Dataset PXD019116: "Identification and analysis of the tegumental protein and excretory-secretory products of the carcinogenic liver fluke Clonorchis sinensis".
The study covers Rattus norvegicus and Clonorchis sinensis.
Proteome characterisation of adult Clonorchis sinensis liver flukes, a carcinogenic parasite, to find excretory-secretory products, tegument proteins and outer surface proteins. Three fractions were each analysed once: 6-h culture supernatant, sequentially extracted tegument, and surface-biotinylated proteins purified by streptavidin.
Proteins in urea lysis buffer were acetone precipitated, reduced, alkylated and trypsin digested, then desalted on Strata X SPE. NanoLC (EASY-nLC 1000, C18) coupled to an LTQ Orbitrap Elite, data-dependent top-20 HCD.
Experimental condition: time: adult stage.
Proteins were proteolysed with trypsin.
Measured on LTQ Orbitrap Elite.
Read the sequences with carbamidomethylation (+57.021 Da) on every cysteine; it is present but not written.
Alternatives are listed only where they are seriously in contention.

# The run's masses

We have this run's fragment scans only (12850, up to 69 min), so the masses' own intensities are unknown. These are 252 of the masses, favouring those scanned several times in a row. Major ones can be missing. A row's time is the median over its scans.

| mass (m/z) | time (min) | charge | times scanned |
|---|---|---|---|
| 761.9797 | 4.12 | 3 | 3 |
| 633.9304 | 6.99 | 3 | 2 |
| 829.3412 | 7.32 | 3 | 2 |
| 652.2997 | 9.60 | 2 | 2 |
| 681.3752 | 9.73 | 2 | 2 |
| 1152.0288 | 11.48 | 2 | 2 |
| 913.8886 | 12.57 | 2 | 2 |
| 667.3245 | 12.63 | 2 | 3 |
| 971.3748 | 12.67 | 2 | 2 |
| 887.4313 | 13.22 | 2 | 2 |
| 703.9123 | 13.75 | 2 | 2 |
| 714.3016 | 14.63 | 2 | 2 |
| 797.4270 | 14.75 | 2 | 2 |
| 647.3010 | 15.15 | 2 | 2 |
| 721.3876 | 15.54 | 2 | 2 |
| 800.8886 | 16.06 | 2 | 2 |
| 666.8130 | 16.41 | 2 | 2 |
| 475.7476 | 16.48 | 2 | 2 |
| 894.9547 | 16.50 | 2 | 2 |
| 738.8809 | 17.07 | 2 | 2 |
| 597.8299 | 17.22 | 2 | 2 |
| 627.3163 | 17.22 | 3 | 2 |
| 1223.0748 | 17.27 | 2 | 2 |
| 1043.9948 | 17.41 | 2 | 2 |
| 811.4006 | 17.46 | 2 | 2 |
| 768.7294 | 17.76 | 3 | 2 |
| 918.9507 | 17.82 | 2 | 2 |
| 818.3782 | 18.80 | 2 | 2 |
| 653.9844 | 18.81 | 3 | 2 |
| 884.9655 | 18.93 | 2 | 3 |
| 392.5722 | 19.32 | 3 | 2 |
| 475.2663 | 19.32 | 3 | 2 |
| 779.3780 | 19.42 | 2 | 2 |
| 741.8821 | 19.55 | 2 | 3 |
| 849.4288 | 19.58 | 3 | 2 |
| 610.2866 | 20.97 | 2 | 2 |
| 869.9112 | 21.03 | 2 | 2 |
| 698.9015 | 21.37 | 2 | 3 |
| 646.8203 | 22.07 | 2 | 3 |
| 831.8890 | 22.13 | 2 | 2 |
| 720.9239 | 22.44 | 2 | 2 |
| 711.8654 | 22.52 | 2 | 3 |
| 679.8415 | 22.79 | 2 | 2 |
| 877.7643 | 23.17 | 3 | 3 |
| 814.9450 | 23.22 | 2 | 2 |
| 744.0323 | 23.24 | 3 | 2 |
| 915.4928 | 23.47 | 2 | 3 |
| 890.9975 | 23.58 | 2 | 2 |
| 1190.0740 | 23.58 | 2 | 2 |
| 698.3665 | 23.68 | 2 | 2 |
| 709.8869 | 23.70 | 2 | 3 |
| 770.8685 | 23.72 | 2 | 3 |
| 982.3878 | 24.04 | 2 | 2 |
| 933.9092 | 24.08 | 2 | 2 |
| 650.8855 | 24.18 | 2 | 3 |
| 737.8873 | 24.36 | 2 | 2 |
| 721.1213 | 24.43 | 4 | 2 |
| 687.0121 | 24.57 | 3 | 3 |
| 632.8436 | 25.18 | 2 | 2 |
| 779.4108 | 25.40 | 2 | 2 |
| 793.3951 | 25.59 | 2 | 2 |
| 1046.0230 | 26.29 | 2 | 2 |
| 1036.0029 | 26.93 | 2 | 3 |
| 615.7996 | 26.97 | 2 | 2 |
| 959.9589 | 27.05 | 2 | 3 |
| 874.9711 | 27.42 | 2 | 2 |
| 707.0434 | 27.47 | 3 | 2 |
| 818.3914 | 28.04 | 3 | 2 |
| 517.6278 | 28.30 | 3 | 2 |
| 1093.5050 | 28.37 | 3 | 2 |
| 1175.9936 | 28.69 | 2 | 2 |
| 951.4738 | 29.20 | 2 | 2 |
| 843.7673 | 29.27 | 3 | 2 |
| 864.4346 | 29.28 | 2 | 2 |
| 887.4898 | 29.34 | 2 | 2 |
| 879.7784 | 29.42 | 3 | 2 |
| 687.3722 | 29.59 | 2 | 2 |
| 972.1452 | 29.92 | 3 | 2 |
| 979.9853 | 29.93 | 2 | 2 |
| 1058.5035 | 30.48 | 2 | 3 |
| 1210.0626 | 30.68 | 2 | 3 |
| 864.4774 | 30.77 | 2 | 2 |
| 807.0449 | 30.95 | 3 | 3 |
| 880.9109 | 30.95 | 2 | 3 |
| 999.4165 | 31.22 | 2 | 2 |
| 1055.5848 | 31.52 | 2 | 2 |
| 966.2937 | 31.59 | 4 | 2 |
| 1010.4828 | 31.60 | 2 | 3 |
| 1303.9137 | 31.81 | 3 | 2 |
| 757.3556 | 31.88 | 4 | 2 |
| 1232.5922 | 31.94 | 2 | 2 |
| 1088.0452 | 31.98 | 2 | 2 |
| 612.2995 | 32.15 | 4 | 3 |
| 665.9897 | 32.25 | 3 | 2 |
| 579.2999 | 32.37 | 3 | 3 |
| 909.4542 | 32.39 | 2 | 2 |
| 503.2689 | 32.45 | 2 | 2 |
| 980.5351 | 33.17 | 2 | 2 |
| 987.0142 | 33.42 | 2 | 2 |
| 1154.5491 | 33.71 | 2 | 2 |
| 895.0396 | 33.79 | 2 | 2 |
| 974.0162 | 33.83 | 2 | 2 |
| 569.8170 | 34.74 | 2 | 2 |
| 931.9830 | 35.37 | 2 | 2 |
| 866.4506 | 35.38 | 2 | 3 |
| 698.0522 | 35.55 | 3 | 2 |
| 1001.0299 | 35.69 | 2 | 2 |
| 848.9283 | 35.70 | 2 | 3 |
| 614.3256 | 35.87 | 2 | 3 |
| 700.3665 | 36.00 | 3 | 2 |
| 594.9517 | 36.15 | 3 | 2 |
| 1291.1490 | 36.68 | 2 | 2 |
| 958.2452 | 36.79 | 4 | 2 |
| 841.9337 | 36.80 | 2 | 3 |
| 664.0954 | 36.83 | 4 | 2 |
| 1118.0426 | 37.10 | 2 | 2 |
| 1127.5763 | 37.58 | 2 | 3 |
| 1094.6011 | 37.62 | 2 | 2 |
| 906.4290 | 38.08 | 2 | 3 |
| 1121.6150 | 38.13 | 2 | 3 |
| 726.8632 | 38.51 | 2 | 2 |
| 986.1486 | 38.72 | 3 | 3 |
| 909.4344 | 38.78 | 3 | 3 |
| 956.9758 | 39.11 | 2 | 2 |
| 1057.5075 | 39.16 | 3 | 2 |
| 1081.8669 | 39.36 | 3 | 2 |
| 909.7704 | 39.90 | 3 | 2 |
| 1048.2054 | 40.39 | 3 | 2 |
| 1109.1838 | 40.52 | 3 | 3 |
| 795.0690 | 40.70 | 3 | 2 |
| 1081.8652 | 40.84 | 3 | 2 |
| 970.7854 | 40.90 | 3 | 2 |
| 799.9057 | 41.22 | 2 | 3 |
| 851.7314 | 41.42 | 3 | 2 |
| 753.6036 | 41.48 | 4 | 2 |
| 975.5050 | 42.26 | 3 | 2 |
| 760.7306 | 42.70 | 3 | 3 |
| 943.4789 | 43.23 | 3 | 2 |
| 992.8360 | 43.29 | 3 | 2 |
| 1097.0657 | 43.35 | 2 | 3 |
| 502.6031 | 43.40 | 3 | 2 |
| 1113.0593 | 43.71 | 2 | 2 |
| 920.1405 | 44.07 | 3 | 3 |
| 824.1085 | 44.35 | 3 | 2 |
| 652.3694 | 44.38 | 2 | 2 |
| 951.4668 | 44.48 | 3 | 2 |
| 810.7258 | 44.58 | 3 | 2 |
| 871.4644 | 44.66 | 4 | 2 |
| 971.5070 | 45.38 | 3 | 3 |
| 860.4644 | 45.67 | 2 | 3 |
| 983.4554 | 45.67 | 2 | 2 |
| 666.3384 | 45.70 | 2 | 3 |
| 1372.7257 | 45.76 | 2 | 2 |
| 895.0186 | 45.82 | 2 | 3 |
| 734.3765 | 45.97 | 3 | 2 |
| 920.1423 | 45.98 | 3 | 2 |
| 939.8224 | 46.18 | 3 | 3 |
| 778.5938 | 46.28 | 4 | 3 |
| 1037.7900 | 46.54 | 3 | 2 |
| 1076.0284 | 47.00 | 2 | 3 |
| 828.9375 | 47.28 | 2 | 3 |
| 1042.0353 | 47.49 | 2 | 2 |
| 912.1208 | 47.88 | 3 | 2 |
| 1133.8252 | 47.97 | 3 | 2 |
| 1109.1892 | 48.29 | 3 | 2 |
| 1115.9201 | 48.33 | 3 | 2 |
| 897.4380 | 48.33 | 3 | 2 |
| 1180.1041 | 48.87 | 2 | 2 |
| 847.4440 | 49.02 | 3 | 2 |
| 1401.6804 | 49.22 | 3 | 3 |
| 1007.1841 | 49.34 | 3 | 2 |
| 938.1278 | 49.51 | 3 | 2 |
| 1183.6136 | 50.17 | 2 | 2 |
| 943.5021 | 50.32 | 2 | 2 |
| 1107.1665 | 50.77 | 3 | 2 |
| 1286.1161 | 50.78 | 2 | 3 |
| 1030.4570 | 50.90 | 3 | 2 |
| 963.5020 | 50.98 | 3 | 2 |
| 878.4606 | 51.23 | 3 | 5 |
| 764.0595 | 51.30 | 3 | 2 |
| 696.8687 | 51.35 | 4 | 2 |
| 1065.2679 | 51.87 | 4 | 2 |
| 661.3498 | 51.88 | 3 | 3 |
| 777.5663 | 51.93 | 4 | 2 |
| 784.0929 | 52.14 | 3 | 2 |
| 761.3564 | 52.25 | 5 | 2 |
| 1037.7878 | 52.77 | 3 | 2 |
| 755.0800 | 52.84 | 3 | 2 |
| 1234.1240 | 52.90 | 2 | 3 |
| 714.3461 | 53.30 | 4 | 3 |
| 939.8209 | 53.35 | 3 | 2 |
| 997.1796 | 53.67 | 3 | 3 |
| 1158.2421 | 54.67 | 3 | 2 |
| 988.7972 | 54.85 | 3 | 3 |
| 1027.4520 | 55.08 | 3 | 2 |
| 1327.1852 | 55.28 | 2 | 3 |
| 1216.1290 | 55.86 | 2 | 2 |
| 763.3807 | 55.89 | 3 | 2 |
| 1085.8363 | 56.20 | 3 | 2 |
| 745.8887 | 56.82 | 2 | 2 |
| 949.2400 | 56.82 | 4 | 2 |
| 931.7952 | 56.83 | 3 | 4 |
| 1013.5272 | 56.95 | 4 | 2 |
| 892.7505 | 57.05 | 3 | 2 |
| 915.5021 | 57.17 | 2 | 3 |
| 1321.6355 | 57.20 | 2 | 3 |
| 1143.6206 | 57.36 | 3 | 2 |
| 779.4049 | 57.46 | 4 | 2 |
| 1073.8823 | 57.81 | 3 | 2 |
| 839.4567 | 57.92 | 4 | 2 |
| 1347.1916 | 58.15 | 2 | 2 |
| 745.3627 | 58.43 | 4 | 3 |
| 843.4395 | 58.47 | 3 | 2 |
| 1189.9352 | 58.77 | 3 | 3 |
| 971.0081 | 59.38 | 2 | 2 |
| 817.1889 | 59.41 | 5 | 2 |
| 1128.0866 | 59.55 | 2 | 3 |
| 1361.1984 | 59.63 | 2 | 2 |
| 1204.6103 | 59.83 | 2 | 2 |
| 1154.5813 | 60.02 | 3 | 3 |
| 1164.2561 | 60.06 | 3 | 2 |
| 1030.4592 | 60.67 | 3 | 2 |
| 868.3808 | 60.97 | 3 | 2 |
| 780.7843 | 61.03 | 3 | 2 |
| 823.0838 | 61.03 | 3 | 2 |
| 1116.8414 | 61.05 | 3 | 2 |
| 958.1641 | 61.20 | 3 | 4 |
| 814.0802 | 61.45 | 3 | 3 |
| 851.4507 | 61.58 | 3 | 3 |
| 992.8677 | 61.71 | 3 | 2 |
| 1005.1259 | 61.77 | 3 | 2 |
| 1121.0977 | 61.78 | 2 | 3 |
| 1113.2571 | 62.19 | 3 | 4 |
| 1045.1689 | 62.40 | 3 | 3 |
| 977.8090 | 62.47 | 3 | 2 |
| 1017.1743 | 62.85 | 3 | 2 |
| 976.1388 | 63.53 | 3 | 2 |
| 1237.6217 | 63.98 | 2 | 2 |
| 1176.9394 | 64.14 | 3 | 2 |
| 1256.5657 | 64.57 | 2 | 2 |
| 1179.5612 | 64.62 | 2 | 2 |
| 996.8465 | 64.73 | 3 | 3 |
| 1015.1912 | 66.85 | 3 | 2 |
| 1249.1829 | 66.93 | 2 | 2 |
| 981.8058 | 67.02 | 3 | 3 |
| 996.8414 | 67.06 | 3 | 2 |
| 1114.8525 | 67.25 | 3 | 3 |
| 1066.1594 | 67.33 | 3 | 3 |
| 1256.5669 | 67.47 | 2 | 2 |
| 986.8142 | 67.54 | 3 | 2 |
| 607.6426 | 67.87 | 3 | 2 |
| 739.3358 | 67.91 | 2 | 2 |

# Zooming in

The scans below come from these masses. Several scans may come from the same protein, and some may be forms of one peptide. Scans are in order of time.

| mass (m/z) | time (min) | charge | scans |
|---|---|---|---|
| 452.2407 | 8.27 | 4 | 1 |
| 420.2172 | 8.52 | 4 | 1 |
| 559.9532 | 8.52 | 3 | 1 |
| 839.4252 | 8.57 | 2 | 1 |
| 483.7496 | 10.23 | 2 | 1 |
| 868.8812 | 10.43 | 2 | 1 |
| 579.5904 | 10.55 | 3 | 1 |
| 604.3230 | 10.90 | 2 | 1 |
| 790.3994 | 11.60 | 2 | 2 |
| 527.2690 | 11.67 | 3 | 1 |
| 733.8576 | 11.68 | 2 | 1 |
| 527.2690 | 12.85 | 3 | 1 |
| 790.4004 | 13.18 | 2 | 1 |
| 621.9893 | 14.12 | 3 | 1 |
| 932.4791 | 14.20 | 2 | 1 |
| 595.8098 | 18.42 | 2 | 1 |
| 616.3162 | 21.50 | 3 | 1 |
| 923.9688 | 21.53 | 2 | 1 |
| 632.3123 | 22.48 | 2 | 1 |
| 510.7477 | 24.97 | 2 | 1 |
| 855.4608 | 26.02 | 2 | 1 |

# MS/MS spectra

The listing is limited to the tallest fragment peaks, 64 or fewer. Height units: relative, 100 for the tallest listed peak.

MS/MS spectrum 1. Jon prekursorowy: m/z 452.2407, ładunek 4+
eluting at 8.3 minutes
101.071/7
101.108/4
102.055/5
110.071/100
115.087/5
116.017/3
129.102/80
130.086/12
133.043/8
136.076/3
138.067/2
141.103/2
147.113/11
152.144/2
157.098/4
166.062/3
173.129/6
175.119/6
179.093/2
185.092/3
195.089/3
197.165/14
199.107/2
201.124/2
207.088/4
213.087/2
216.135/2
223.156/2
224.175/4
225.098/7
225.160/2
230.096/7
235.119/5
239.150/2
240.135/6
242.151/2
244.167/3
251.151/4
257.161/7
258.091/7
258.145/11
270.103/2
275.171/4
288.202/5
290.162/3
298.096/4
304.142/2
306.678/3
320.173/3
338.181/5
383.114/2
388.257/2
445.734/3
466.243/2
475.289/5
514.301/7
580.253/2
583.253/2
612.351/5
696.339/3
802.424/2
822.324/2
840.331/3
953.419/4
Peak labels:
ion	m/z
immonium Q	101.071
a1+	101.108
immonium E	102.055
immonium H	110.071
y1-H2O+	129.102
y1-NH3+	130.086
immonium C(cam)	133.043
y1+	147.113
b2-H2O+	224.175
b2-NH3+	225.160
y2-H2O+	257.161
y2-NH3+	258.145
y2+	275.171
y5++	306.678
internal-LHS-H2O	320.173
internal-LHS	338.181
y3+	388.257
internal-HSIQ	466.243
y4+	475.289
y5+	612.351
Rank 1: KLPCHGGTTELHSIQK
Probability correct: 0.90

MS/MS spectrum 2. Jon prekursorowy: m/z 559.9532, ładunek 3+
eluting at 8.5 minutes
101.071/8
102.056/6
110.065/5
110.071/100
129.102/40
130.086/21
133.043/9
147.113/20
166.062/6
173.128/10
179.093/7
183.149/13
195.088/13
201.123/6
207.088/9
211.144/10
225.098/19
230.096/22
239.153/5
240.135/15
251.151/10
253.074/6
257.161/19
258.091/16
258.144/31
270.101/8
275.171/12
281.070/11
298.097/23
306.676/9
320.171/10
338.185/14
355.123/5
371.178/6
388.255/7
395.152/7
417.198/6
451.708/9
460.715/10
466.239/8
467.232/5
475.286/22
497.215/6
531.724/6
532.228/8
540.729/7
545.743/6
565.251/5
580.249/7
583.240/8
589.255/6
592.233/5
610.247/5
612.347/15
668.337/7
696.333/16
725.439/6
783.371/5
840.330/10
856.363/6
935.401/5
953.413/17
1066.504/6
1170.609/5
Compared with scan 1, the neutral mass is about 128.10 Da lighter. Shared peaks include scan 1's y1+, y2+, y3+, y4+, y5+ and y5++.
Peak labels:
ion	m/z
immonium Q	101.071
immonium E	102.056
immonium H	110.071
y1-H2O+	129.102
y1-NH3+	130.086
immonium C(cam)	133.043
y1+	147.113
internal-SI-CO	173.128
a2+	183.149
internal-HG	195.088
internal-SI	201.123
internal-HS-H2O	207.088
b2+	211.144
internal-HS	225.098
internal-PC-CO	230.096
internal-LH	251.151
y2-H2O+	257.161
internal-PC	258.091
y2-NH3+	258.144
internal-CH-CO	270.101
y2+	275.171
internal-CH	298.097
y5++	306.676
b3+	371.178
y3+	388.255
internal-PCH	395.152
internal-HSIQ	466.239
y4+	475.286
b5+	565.251
y5+	612.347
b9-H2O+	935.401
b9+	953.413
b10+	1066.504
y11+	1170.609
Rank 1: LPCHGGTTELHSIQK
Probability correct: 0.99

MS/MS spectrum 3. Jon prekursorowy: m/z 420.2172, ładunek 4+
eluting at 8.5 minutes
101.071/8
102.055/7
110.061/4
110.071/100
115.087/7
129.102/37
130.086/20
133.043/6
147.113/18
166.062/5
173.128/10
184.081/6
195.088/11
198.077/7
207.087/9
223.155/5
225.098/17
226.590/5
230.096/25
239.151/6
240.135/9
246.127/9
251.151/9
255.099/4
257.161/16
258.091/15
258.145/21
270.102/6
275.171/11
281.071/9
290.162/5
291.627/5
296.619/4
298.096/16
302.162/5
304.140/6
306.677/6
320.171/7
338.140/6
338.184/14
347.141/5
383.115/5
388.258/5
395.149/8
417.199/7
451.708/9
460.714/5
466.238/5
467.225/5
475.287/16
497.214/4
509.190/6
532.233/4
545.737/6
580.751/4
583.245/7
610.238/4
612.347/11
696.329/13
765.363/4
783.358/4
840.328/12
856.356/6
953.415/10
The same neutral mass as scan 2, at another charge and at about the same time. The peaks in common include scan 2's b9+, y1+, y2+, y3+, y4+, y5+ and y5++.
Peak labels:
ion	m/z
immonium Q	101.071
immonium E	102.055
immonium H	110.071
y1-H2O+	129.102
y1-NH3+	130.086
immonium C(cam)	133.043
y1+	147.113
y2-H2O+	257.161
y2-NH3+	258.145
y2+	275.171
y5++	306.677
internal-LHS-H2O	320.171
internal-LHS	338.184
y3+	388.258
internal-PCH	395.149
internal-HSIQ	466.238
internal-ELHS	467.225
y4+	475.287
internal-PCHGG	509.190
internal-PCHGGT	610.238
y5+	612.347
b9+	953.415
Rank 1: LPCHGGTTELHSIQK
Probability correct: 0.90

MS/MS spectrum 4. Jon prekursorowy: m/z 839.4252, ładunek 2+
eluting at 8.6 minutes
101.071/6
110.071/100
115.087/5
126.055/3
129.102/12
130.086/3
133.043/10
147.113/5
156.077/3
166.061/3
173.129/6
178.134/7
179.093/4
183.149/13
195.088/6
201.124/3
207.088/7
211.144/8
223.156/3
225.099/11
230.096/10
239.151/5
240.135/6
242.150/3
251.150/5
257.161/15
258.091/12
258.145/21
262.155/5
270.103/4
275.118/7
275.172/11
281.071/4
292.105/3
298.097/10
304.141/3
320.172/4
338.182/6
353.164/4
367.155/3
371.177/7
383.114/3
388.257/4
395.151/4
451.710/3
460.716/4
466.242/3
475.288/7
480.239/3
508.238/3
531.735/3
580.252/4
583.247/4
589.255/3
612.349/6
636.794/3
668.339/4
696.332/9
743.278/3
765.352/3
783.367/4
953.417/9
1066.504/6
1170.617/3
The same neutral mass as scan 2, in a different charge state and at about the same time. The peaks in common include scan 2's b9+, b10+, y1+, y2+, y3+, y4+, y5+ and y11+.
Peak labels:
ion	m/z
immonium Q	101.071
immonium H	110.071
y1-H2O+	129.102
y1-NH3+	130.086
immonium C(cam)	133.043
y1+	147.113
internal-SI-CO	173.129
a2+	183.149
internal-HG	195.088
internal-SI	201.124
internal-HS-H2O	207.088
b2+	211.144
internal-LH-CO	223.156
internal-HS	225.099
internal-PC-CO	230.096
internal-IQ	242.150
internal-LH	251.150
y2-H2O+	257.161
internal-PC	258.091
y2-NH3+	258.145
internal-CH-CO	270.103
y2+	275.172
internal-CH	298.097
internal-LHS-H2O	320.172
internal-LHS	338.182
b3-H2O+	353.164
b3+	371.177
y3+	388.257
internal-PCH	395.151
internal-HSIQ	466.242
y4+	475.288
a4+	480.239
b4+	508.238
y5+	612.349
b12-H2O++	636.794
b9+	953.417
b10+	1066.504
y11+	1170.617
Rank 1: LPCHGGTTELHSIQK
Probability correct: 0.99

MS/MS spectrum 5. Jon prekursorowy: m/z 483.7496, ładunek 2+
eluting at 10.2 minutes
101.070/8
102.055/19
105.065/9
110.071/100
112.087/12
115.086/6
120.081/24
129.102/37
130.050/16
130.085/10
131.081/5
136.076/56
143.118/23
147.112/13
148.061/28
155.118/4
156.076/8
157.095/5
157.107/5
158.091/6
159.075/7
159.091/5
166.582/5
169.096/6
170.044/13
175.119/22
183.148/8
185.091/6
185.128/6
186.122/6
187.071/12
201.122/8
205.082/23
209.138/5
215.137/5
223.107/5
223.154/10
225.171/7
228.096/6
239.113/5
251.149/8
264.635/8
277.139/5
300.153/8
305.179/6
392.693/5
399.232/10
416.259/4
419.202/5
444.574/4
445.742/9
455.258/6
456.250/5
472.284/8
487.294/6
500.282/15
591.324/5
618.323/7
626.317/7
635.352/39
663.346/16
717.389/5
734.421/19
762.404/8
Peak labels:
ion	m/z
immonium E	102.055
immonium R-NH3	112.087
y1-H2O+	130.050
immonium Y	136.076
y1+	148.061
y2-H2O+	187.071
y2+	205.082
b3+	399.232
a4+	472.284
b4+	500.282
a5+	635.352
b5+	663.346
a6+	734.421
b6+	762.404
Rank 1: RIETYVGE
Probability correct: 0.99

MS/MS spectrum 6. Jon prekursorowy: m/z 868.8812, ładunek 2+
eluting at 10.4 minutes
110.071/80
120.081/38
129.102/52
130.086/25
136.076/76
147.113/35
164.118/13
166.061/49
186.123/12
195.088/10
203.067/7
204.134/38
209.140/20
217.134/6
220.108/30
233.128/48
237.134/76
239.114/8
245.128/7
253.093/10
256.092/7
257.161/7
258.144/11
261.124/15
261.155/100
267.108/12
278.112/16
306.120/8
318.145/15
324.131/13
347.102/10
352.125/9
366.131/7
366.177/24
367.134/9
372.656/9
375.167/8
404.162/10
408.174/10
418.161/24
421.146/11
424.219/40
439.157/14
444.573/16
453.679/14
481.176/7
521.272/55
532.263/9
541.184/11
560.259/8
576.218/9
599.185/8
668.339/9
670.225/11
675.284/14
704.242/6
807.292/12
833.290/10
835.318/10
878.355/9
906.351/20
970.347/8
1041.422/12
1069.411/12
Peak labels:
ion	m/z
immonium H	110.071
immonium F	120.081
y1-H2O+	129.102
y1-NH3+	130.086
immonium Y	136.076
y1+	147.113
y2-H2O+	186.123
internal-GH	195.088
y2+	204.134
a2+	209.140
internal-FP-CO	217.134
internal-PY-CO	233.128
b2+	237.134
internal-HE-CO	239.114
internal-FP	245.128
internal-HD	253.093
internal-PY	261.124
y3+	261.155
internal-HE	267.108
internal-YGG	278.112
internal-HEG-H2O	306.120
internal-PYG	318.145
internal-HEG	324.131
internal-DCA	347.102
b3+	366.177
internal-PYGG	375.167
b7++	418.161
y4+	424.219
internal-EGHD	439.157
b8++	453.679
y5+	521.272
a5+	532.263
b5+	560.259
y6+	668.339
b6+	675.284
b7+	835.318
a8+	878.355
b8+	906.351
a9+	1041.422
b9+	1069.411
Rank 1: VHEGHDCAYFPYGGK
Probability correct: 0.99

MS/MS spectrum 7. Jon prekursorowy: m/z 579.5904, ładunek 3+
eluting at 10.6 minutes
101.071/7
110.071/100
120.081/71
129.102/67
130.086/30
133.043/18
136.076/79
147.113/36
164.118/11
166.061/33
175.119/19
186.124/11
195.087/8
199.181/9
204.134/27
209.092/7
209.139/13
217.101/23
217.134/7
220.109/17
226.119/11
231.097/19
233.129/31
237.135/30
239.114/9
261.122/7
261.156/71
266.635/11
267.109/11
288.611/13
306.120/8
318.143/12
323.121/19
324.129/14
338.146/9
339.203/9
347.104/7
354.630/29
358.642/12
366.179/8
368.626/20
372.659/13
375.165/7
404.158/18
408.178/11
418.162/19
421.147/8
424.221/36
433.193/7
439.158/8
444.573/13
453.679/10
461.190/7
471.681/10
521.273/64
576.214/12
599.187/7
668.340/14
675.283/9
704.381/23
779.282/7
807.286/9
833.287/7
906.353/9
Same neutral mass as scan 6, in a different charge state and at about the same time. The peaks in common include scan 6's b8+, b8++, y1+, y2+, y3+, y4+, y5+ and y6+.
Peak labels:
ion	m/z
immonium H	110.071
immonium F	120.081
y1-H2O+	129.102
y1-NH3+	130.086
immonium C(cam)	133.043
immonium Y	136.076
y1+	147.113
y2-H2O+	186.124
internal-GH	195.087
y2+	204.134
a2+	209.139
internal-PY-CO	233.129
b2+	237.135
internal-HE-CO	239.114
internal-PY	261.122
y3+	261.156
internal-HE	267.109
internal-HEG-H2O	306.120
internal-PYG	318.143
internal-HEG	324.129
b6++	338.146
internal-DCA	347.104
b3+	366.179
internal-PYGG	375.165
b7++	418.162
y4+	424.221
internal-EGHD	439.158
b8++	453.679
internal-HEGH	461.190
y5+	521.273
y6+	668.340
b6+	675.283
b8+	906.353
Rank 1: VHEGHDCAYFPYGGK
Probability correct: 0.99

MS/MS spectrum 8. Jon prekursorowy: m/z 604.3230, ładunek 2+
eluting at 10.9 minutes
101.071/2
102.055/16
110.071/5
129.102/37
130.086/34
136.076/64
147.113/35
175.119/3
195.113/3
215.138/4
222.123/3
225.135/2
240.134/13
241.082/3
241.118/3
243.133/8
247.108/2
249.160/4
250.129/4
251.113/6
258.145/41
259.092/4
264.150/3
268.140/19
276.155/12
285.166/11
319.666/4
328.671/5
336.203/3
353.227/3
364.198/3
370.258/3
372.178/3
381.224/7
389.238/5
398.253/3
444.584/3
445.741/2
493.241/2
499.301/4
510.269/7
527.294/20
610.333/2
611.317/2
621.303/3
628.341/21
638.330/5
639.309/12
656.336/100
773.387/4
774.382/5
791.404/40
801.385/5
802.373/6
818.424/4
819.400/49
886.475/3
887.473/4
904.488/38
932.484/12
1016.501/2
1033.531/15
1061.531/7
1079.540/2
Peak labels:
ion	m/z
a1+	101.071
immonium E	102.055
y1-H2O+	129.102
y1-NH3+	130.086
immonium Y	136.076
y1+	147.113
internal-IE-CO	215.138
internal-EE-H2O	241.082
internal-IE	243.133
y2-H2O+	258.145
internal-EE	259.092
b4++	264.150
b2-NH3+	268.140
y2+	276.155
b2+	285.166
b5-H2O++	319.666
b5++	328.671
a3+	370.258
internal-IEE	372.178
b3-NH3+	381.224
y3+	389.238
b3+	398.253
a4+	499.301
b4-NH3+	510.269
b4+	527.294
a5+	628.341
b5-H2O+	638.330
b5-NH3+	639.309
b5+	656.336
a6+	791.404
b6-H2O+	801.385
b6-NH3+	802.373
b6+	819.400
a7+	904.488
b7+	932.484
a8+	1033.531
b8+	1061.531
Rank 1: QRIEEYLEK
Probability correct: 0.99

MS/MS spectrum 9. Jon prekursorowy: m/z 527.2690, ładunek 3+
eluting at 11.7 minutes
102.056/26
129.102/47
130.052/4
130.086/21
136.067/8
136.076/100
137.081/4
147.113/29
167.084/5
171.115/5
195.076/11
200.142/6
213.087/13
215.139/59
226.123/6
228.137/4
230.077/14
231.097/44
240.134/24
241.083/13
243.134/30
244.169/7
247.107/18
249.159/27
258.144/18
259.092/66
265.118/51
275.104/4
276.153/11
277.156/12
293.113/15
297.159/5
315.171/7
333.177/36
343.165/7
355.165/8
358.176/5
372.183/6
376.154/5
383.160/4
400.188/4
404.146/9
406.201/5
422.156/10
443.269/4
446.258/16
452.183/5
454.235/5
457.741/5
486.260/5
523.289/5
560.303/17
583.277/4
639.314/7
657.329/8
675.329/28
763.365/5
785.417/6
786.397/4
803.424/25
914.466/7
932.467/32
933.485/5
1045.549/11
Peak labels:
ion	m/z
immonium E	102.056
y1-H2O+	129.102
y1-NH3+	130.086
immonium Y	136.076
y1+	147.113
a2+	215.139
internal-DN	230.077
internal-EE-CO	231.097
internal-EE-H2O	241.083
b2+	243.134
internal-YL-CO	249.159
y2-H2O+	258.144
internal-EE	259.092
internal-EY-CO	265.118
internal-EY-H2O	275.104
y2+	276.153
internal-YL	277.156
internal-EY	293.113
y3+	333.177
internal-EEY-H2O	404.146
internal-EEY	422.156
y4+	446.258
y5+	560.303
y6+	675.329
y7-H2O+	785.417
y7-NH3+	786.397
y7+	803.424
y8+	932.467
y9+	1045.549
Rank 1: IEEYLEKDNLGEK
Probability correct: 0.99

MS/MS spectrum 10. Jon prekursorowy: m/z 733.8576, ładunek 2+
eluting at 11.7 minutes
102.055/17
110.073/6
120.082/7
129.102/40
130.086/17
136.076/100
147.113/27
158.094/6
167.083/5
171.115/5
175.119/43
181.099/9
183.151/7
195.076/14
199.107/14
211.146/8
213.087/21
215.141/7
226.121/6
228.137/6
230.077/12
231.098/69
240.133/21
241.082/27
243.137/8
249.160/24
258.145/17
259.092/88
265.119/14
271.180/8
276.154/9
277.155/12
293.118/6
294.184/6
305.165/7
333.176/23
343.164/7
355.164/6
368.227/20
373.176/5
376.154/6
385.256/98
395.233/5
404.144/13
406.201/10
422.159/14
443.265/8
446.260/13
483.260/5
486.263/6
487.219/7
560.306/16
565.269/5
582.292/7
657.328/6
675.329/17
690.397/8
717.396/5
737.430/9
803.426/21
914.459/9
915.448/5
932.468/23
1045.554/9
Compared with scan 9, this peptide measures about 113.08 Da lighter. Recurring here: that scan's y2+, y3+, y4+, y5+, y6+, y7+, y8+ and y9+.
Peak labels:
ion	m/z
a1+	102.055
y1-H2O+	129.102
y1-NH3+	130.086
immonium Y	136.076
y1+	147.113
internal-DN	230.077
a2+	231.098
b2-H2O+	241.082
internal-YL-CO	249.160
y2-H2O+	258.145
b2+	259.092
y2+	276.154
internal-YL	277.155
y3+	333.176
b3-H2O+	404.144
b3+	422.159
y4+	446.260
y5+	560.306
y6+	675.329
y7+	803.426
y8-H2O+	914.459
y8-NH3+	915.448
y8+	932.468
y9+	1045.554
Rank 1: EEYLEKDNLGEK
Probability correct: 0.99

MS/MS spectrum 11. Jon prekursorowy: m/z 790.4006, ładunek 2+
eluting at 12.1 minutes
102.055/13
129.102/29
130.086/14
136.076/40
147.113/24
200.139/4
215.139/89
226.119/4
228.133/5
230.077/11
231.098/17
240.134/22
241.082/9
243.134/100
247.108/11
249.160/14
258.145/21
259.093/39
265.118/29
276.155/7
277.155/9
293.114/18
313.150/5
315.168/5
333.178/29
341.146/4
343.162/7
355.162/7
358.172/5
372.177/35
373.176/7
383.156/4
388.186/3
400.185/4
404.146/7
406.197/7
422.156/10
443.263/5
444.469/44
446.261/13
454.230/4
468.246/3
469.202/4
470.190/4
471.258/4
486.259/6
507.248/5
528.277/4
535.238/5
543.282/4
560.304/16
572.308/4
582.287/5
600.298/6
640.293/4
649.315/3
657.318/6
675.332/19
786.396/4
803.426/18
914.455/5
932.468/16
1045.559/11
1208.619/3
The same neutral mass as scan 9, at another charge and at about the same time. Recurring here: scan 9's y2+, y3+, y4+, y5+, y6+, y7+, y8+ and y9+.
Peak labels:
ion	m/z
immonium E	102.055
y1-H2O+	129.102
y1-NH3+	130.086
immonium Y	136.076
y1+	147.113
internal-NL-CO	200.139
a2+	215.139
internal-NL	228.133
internal-DN	230.077
internal-EE-CO	231.098
internal-EE-H2O	241.082
b2+	243.134
internal-YL-CO	249.160
y2-H2O+	258.145
internal-EE	259.093
internal-EY-CO	265.118
y2+	276.155
internal-YL	277.155
internal-EY	293.114
y3-H2O+	315.168
y3+	333.178
internal-DNL	343.162
internal-KDN	358.172
b3+	372.177
internal-EYL-H2O	388.186
internal-DNLG	400.185
internal-EEY-H2O	404.146
internal-EYL	406.197
internal-EEY	422.156
y4+	446.261
internal-KDNL	471.258
internal-LEKD	486.259
a4+	507.248
b4+	535.238
y5-NH3+	543.282
y5+	560.304
y6-H2O+	657.318
y6+	675.332
y7-NH3+	786.396
y7+	803.426
y8-H2O+	914.455
y8+	932.468
y9+	1045.559
y10+	1208.619
Rank 1: IEEYLEKDNLGEK
Probability correct: 0.99

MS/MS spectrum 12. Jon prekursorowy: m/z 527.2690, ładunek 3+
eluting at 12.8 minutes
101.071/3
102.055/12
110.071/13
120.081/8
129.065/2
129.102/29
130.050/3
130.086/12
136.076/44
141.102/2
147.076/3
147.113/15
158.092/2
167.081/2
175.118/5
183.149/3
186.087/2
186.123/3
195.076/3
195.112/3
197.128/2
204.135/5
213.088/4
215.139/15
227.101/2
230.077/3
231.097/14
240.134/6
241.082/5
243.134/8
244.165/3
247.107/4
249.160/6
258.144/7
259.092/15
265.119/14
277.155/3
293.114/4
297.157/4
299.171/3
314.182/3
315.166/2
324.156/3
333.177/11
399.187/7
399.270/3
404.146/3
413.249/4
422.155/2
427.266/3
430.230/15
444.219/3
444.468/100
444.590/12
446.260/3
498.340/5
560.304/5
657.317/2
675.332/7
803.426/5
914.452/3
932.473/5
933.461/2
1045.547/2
The same precursor as scan 9. Recurring here: scan 9's y1+, y3+, y4+, y5+, y6+, y7+, y8+ and y9+.
Peak labels:
ion	m/z
immonium E	102.055
y1-H2O+	129.102
y1-NH3+	130.086
immonium Y	136.076
y1+	147.113
a2+	215.139
b2+	243.134
y2-H2O+	258.144
y3-H2O+	315.166
y3+	333.177
internal-EEY-H2O	404.146
internal-EEY	422.155
y4+	446.260
y5+	560.304
y6-H2O+	657.317
y6+	675.332
y7+	803.426
y8-H2O+	914.452
y8+	932.473
y9+	1045.547
Rank 1: IEEYLEKDNLGEK
Probability correct: 0.99

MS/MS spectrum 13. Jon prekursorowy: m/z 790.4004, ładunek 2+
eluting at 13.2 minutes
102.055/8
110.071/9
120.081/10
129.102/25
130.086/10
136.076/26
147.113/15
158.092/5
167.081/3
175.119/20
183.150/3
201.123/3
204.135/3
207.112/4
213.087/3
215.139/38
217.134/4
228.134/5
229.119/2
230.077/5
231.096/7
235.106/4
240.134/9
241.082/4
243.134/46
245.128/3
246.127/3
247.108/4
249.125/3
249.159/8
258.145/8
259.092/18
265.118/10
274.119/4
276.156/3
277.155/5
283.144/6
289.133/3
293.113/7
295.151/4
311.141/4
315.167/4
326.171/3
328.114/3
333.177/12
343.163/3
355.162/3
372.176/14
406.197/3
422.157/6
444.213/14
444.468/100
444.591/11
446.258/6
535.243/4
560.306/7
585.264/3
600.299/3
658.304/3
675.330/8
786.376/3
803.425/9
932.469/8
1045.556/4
The same precursor as scan 11. The peaks in common include that scan's y2+, y3+, y4+, y5+, y6+, y7+, y8+ and y9+.
Peak labels:
ion	m/z
immonium E	102.055
y1-H2O+	129.102
y1-NH3+	130.086
immonium Y	136.076
y1+	147.113
a2+	215.139
b2+	243.134
y2-H2O+	258.145
y2+	276.156
y3-H2O+	315.167
y3+	333.177
internal-DNL	343.163
b3+	372.176
internal-EYL	406.197
internal-EEY	422.157
y4+	446.258
b4+	535.243
y5+	560.306
y6-NH3+	658.304
y6+	675.330
y7+	803.425
y8+	932.469
y9+	1045.556
Rank 1: IEEYLEKDNLGEK
Probability correct: 0.99

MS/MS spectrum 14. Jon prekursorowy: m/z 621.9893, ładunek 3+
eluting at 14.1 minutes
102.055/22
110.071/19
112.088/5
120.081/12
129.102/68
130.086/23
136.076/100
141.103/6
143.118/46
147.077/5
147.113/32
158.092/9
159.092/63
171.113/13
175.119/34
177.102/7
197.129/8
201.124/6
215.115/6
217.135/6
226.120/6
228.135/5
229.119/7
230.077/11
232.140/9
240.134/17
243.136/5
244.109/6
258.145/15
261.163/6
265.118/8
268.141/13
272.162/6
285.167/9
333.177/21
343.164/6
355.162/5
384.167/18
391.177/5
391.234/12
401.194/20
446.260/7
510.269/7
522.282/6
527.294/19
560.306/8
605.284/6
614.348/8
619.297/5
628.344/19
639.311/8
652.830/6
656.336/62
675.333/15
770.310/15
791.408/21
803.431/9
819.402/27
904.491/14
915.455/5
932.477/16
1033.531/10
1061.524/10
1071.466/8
Relative to scan 11, the neutral mass is about 284.16 Da heavier. Recurring here: that scan's y1+, y3+, y4+, y5+, y6+ and y7+. Moved by the same mass: scan 11's b2+ to 527.294 (b4+ here), b3+ to 656.336 (b5+ here), b4+ to 819.402 (b6+ here).
Peak labels:
ion	m/z
immonium E	102.055
immonium R-NH3	112.088
y1-H2O+	129.102
y1-NH3+	130.086
immonium Y	136.076
internal-LG-CO	143.118
y1+	147.113
internal-LG	171.113
internal-NL	228.135
internal-DN	230.077
internal-IE	243.136
y2-H2O+	258.145
b2-NH3+	268.141
b2+	285.167
y3+	333.177
internal-DNL	343.164
b6-H2O++	401.194
y4+	446.260
b4-NH3+	510.269
b4+	527.294
y5+	560.306
a5+	628.344
b5-NH3+	639.311
b10++	652.830
b5+	656.336
y6+	675.333
a6+	791.408
y7+	803.431
b6+	819.402
a7+	904.491
b7-NH3+	915.455
b7+	932.477
a8+	1033.531
b8+	1061.524
Rank 1: QRIEEYLEKDNLGEK
Probability correct: 0.99

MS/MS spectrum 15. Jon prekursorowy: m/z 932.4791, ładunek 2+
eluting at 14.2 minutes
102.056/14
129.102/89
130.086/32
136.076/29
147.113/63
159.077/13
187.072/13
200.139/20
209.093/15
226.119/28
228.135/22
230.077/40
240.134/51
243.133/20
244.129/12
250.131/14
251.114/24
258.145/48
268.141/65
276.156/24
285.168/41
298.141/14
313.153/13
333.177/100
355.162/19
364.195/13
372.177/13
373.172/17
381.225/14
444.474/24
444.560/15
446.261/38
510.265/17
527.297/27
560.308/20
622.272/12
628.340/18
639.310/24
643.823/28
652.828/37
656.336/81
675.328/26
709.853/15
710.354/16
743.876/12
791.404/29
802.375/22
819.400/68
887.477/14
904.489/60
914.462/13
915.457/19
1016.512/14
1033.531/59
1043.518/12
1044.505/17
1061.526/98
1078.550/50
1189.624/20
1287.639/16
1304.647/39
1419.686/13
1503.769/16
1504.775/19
The same neutral mass as scan 14, in a different charge state and at about the same time. Recurring here: scan 14's b6+, b8+, b10++, y1+, y3+, y4+, y5+ and y6+.
Peak labels:
ion	m/z
immonium E	102.056
y1-H2O+	129.102
y1-NH3+	130.086
immonium Y	136.076
y1+	147.113
internal-GE-CO	159.077
internal-GE	187.072
internal-NL-CO	200.139
internal-NL	228.135
internal-DN	230.077
internal-IE	243.133
internal-KD	244.129
y2-H2O+	258.145
b2-NH3+	268.141
y2+	276.156
b2+	285.168
y3+	333.177
internal-EKD-H2O	355.162
internal-IEE	372.177
internal-EKD	373.172
b3-NH3+	381.225
y4+	446.261
b4-NH3+	510.265
b4+	527.297
y5+	560.308
a5+	628.340
b5-NH3+	639.310
b10-H2O++	643.823
b10++	652.828
b5+	656.336
y6+	675.328
b11++	709.853
b11++ M+1	710.354
a6+	791.404
b6-NH3+	802.375
b6+	819.400
b7-NH3+	915.457
a8+	1033.531
b8-H2O+	1043.518
b8-NH3+	1044.505
b8+	1061.526
b9+	1189.624
b10+	1304.647
Rank 1: QRIEEYLEKDNLGEK
Probability correct: 0.99

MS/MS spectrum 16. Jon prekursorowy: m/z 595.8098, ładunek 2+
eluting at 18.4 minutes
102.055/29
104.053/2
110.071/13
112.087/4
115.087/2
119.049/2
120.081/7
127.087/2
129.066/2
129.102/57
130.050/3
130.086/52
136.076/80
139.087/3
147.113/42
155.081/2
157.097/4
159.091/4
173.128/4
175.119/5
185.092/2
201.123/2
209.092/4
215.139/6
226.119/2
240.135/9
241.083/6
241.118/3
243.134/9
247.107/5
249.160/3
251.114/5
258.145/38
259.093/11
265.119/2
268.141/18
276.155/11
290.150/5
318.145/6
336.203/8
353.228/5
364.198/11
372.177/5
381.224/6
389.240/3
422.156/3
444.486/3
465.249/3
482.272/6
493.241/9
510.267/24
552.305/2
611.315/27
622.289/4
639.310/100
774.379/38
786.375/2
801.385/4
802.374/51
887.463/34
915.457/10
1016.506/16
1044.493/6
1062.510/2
Compared with scan 8, the neutral mass is about 17.03 Da lighter. Recurring here: scan 8's y1+, y2+ and y3+. Shifted by that mass: that scan's b2+ to 268.141, b3+ to 381.224, b4+ to 510.267, b5+ to 639.310, b6+ to 802.374.
Peak labels:
ion	m/z
immonium E	102.055
immonium R-NH3	112.087
y1-H2O+	129.102
y1-NH3+	130.086
immonium Y	136.076
y1+	147.113
internal-IE-CO	215.139
internal-EE-H2O	241.083
internal-IE	243.134
b2-NH3+	251.114
y2-H2O+	258.145
internal-EE	259.093
b2+	268.141
y2+	276.155
a3+	353.228
b3-NH3+	364.198
internal-IEE	372.177
b3+	381.224
y3+	389.240
internal-EEY	422.156
a4+	482.272
b4-NH3+	493.241
b4+	510.267
y4+	552.305
a5+	611.315
b5-NH3+	622.289
b5+	639.310
a6+	774.379
b6+	802.374
a7+	887.463
b7+	915.457
a8+	1016.506
b8+	1044.493
Rank 1: [-17.0265]-QRIEEYLEK
Probability correct: 0.99

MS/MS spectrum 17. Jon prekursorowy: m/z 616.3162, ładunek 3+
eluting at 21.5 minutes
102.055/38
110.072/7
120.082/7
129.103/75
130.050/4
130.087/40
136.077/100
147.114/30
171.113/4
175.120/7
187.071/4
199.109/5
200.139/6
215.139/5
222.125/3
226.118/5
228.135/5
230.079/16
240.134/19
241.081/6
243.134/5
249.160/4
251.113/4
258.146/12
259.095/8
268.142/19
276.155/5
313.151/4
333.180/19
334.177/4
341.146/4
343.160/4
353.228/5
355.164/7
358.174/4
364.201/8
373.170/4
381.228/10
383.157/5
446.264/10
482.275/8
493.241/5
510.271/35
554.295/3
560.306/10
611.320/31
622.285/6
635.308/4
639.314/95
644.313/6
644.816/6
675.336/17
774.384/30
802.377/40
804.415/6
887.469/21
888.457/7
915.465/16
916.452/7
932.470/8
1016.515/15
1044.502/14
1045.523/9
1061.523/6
Relative to scan 15, the neutral mass is about 17.02 Da lighter. Shared peaks include that scan's y1+, y2+, y3+, y4+, y5+ and y6+. Moved by the same mass, divided by the ion's charge: scan 15's b4+ to 510.271, b5+ to 639.314, b6+ to 802.377, b8+ to 1044.502, b10++ to 644.313.
Peak labels:
ion	m/z
immonium E	102.055
y1-H2O+	129.103
y1-NH3+	130.087
immonium Y	136.077
y1+	147.114
internal-LG	171.113
internal-GE	187.071
internal-NL-CO	200.139
internal-IE-CO	215.139
internal-NL	228.135
internal-DN	230.079
internal-EE-H2O	241.081
internal-IE	243.134
b2-NH3+	251.113
y2-H2O+	258.146
internal-EE	259.095
b2+	268.142
y2+	276.155
y3+	333.180
a3+	353.228
internal-KDN	358.174
b3-NH3+	364.201
b3+	381.228
y4+	446.264
a4+	482.275
b4-NH3+	493.241
b4+	510.271
y5+	560.306
a5+	611.320
b5-NH3+	622.285
b10-H2O++	635.308
b5+	639.314
b10++	644.313
b10++ M+1	644.816
y6+	675.336
a6+	774.384
b6+	802.377
a7+	887.469
b7+	915.465
y8+	932.470
a8+	1016.515
b8+	1044.502
Rank 1: [-17.0265]-QRIEEYLEKDNLGEK
Probability correct: 0.99

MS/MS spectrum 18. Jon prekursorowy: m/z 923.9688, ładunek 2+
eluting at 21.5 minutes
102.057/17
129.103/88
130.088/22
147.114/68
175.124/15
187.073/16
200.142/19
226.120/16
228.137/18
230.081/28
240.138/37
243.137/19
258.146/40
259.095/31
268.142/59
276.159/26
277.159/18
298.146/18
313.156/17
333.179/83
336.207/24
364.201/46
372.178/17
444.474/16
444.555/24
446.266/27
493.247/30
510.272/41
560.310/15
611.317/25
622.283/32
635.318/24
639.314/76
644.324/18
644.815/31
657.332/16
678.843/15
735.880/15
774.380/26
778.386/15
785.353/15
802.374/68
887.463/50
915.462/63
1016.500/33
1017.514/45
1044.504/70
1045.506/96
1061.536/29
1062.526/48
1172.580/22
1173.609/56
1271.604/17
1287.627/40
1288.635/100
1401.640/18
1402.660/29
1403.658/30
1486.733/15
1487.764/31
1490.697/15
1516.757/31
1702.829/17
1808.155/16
The same neutral mass as scan 17, in a different charge state and at about the same time. Shared peaks include scan 17's b7+, b8+, b10++, y1+, y2+, y3+, y4+ and y5+.
Peak labels:
ion	m/z
immonium E	102.057
y1-H2O+	129.103
y1-NH3+	130.088
y1+	147.114
internal-GE	187.073
internal-NL-CO	200.142
internal-NL	228.137
internal-IE	243.137
y2-H2O+	258.146
internal-EE	259.095
b2+	268.142
y2+	276.159
y3+	333.179
b3-NH3+	364.201
internal-IEE	372.178
y4+	446.266
b4-NH3+	493.247
b4+	510.272
y5+	560.310
a5+	611.317
b5-NH3+	622.283
b10-H2O++	635.318
b5+	639.314
b10++	644.324
y6-H2O+	657.332
a6+	774.380
b6-NH3+	785.353
b6+	802.374
a7+	887.463
b7+	915.462
b8+	1044.504
b9+	1172.580
b10+	1287.627
Rank 1: [-17.0265]-QRIEEYLEKDNLGEK
Probability correct: 0.99

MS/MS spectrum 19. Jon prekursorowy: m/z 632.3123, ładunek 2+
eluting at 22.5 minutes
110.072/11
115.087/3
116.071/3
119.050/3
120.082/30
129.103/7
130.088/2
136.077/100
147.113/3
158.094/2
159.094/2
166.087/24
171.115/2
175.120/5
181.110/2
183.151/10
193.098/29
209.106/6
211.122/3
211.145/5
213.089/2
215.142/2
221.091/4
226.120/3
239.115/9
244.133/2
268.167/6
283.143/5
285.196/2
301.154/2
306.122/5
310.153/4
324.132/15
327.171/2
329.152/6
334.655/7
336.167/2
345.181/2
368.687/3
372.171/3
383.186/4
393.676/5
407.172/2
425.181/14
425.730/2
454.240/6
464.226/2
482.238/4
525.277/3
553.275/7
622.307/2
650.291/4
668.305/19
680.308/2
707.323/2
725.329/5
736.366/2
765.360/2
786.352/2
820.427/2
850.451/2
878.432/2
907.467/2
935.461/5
Peak labels:
ion	m/z
immonium H	110.072
immonium F	120.082
immonium Y	136.077
y1+	166.087
internal-LG	171.115
internal-HA-CO	181.110
internal-PL-CO	183.151
internal-HA	209.106
internal-TH-CO	211.122
internal-PL	211.145
internal-DP	213.089
b2-H2O+	226.120
internal-TH	239.115
b2+	244.133
internal-PLG	268.167
internal-THA	310.153
internal-HAD	324.132
b3-H2O+	327.171
y2+	329.152
b6++	334.655
b3+	345.181
b7++	383.186
internal-THAD	425.181
b4-H2O+	464.226
b4+	482.238
b5+	553.275
b6-H2O+	650.291
b6+	668.305
b7+	765.360
a8+	850.451
b8+	878.432
a9+	907.467
b9+	935.461
Rank 1: DKTHADPLGYF
Probability correct: 0.99

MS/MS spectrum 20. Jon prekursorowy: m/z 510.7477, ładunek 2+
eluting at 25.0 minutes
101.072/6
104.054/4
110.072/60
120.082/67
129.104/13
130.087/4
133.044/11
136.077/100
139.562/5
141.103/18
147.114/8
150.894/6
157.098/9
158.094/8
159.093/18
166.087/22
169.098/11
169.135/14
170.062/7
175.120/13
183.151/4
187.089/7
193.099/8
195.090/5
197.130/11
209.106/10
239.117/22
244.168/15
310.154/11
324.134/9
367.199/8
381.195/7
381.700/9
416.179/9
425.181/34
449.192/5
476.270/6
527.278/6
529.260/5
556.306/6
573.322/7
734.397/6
Relative to scan 19, the neutral mass is about 243.13 Da lighter. Shared peaks include that scan's y1+. Moved by the same mass: that scan's b4+ to 239.117 (b2+ here), b5+ to 310.154 (b3+ here), b6+ to 425.181 (b4+ here).
Peak labels:
ion	m/z
immonium H	110.072
immonium F	120.082
immonium Y	136.077
y1+	166.087
b2+	239.117
b3+	310.154
b4+	425.181
Rank 1: THADPLGYF
Probability correct: 0.90

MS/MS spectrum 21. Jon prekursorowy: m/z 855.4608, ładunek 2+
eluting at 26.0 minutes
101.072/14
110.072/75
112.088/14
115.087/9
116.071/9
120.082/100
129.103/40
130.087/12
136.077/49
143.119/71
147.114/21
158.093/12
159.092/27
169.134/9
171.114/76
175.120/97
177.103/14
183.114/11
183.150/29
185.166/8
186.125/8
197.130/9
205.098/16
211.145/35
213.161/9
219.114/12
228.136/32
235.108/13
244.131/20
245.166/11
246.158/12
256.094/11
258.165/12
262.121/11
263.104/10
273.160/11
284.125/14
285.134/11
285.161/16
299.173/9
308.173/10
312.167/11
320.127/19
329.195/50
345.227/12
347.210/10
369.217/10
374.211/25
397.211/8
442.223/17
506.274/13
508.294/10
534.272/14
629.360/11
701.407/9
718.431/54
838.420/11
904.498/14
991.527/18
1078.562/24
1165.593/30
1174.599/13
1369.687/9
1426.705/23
Peak labels:
ion	m/z
immonium R-NH3	112.088
immonium F	120.082
immonium Y	136.077
a2+	143.119
y1-NH3+	158.093
b2+	171.114
y1+	175.120
internal-GF-CO	177.103
internal-PL-CO	183.150
internal-VI-CO	185.166
internal-GF	205.098
internal-PL	211.145
internal-VI	213.161
internal-IGG	228.136
internal-FS	235.108
y2+	246.158
internal-GGF	262.121
internal-GEP	284.125
y3+	345.227
internal-PLY	374.211
internal-GEPL	397.211
y4+	508.294
y6-NH3+	701.407
y6+	718.431
y8+	904.498
y9+	991.527
y10+	1078.562
y11+	1165.593
y13+	1369.687
y14+	1426.705
Rank 1: AVIGGFSSSGEPLYVAR
Probability correct: 0.99

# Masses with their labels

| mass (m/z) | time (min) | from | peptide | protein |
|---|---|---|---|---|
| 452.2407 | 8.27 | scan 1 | KLPCHGGTTELHSIQK | Cystatin-A/B (H2KQZ2) |
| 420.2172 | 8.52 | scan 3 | LPCHGGTTELHSIQK | Cystatin-A/B (H2KQZ2) |
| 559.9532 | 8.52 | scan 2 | LPCHGGTTELHSIQK | Cystatin-A/B (H2KQZ2) |
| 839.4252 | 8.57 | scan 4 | LPCHGGTTELHSIQK | Cystatin-A/B (H2KQZ2) |
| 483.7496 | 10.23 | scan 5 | RIETYVGE | Uncharacterized protein (Q8MXC3) |
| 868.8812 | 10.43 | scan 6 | VHEGHDCAYFPYGGK | Natterin-4 (H2KV16) |
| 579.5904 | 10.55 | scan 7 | VHEGHDCAYFPYGGK | Natterin-4 (H2KV16) |
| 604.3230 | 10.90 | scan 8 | QRIEEYLEK | Uncharacterized protein (Q8MXC3) |
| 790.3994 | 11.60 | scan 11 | IEEYLEKDNLGEK | Uncharacterized protein (Q8MXC3) |
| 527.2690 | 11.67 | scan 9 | IEEYLEKDNLGEK | Uncharacterized protein (Q8MXC3) |
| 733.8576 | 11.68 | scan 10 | EEYLEKDNLGEK | Uncharacterized protein (Q8MXC3) |
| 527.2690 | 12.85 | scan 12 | IEEYLEKDNLGEK | Uncharacterized protein (Q8MXC3) |
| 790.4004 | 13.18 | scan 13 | IEEYLEKDNLGEK | Uncharacterized protein (Q8MXC3) |
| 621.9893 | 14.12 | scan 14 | QRIEEYLEKDNLGEK | Uncharacterized protein (Q8MXC3) |
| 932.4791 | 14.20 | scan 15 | QRIEEYLEKDNLGEK | Uncharacterized protein (Q8MXC3) |
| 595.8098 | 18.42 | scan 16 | [-17.0265]-QRIEEYLEK | Uncharacterized protein (Q8MXC3) |
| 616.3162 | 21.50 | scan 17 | [-17.0265]-QRIEEYLEKDNLGEK | Uncharacterized protein (Q8MXC3) |
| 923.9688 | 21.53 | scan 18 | [-17.0265]-QRIEEYLEKDNLGEK | Uncharacterized protein (Q8MXC3) |
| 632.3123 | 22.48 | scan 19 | DKTHADPLGYF | Cystatin-A/B (H2KQZ2) |
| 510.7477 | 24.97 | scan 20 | THADPLGYF | Cystatin-A/B (H2KQZ2) |
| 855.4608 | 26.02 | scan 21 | AVIGGFSSSGEPLYVAR | Natterin-4 (H2KV16) |

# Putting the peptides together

- Scans 1, 2, 3, 4, 19 and 20: 4 peptides of Cystatin-A/B (CLF_105079, H2KQZ2). These scans cover residues 107-133 of its 133 residues.
- Scans 5, 8, 9, 10, 11, 12, 13, 14, 15, 16, 17 and 18: 5 peptides of Uncharacterized protein (CSKR_200262, Q8MXC3). These scans cover residues 54-68 and 83-90 of its 90 residues.
- Scans 6, 7 and 21: 2 peptides of Natterin-4 (CLF_111016, H2KV16). These scans cover residues 100-116 and 128-142 of its 156 residues.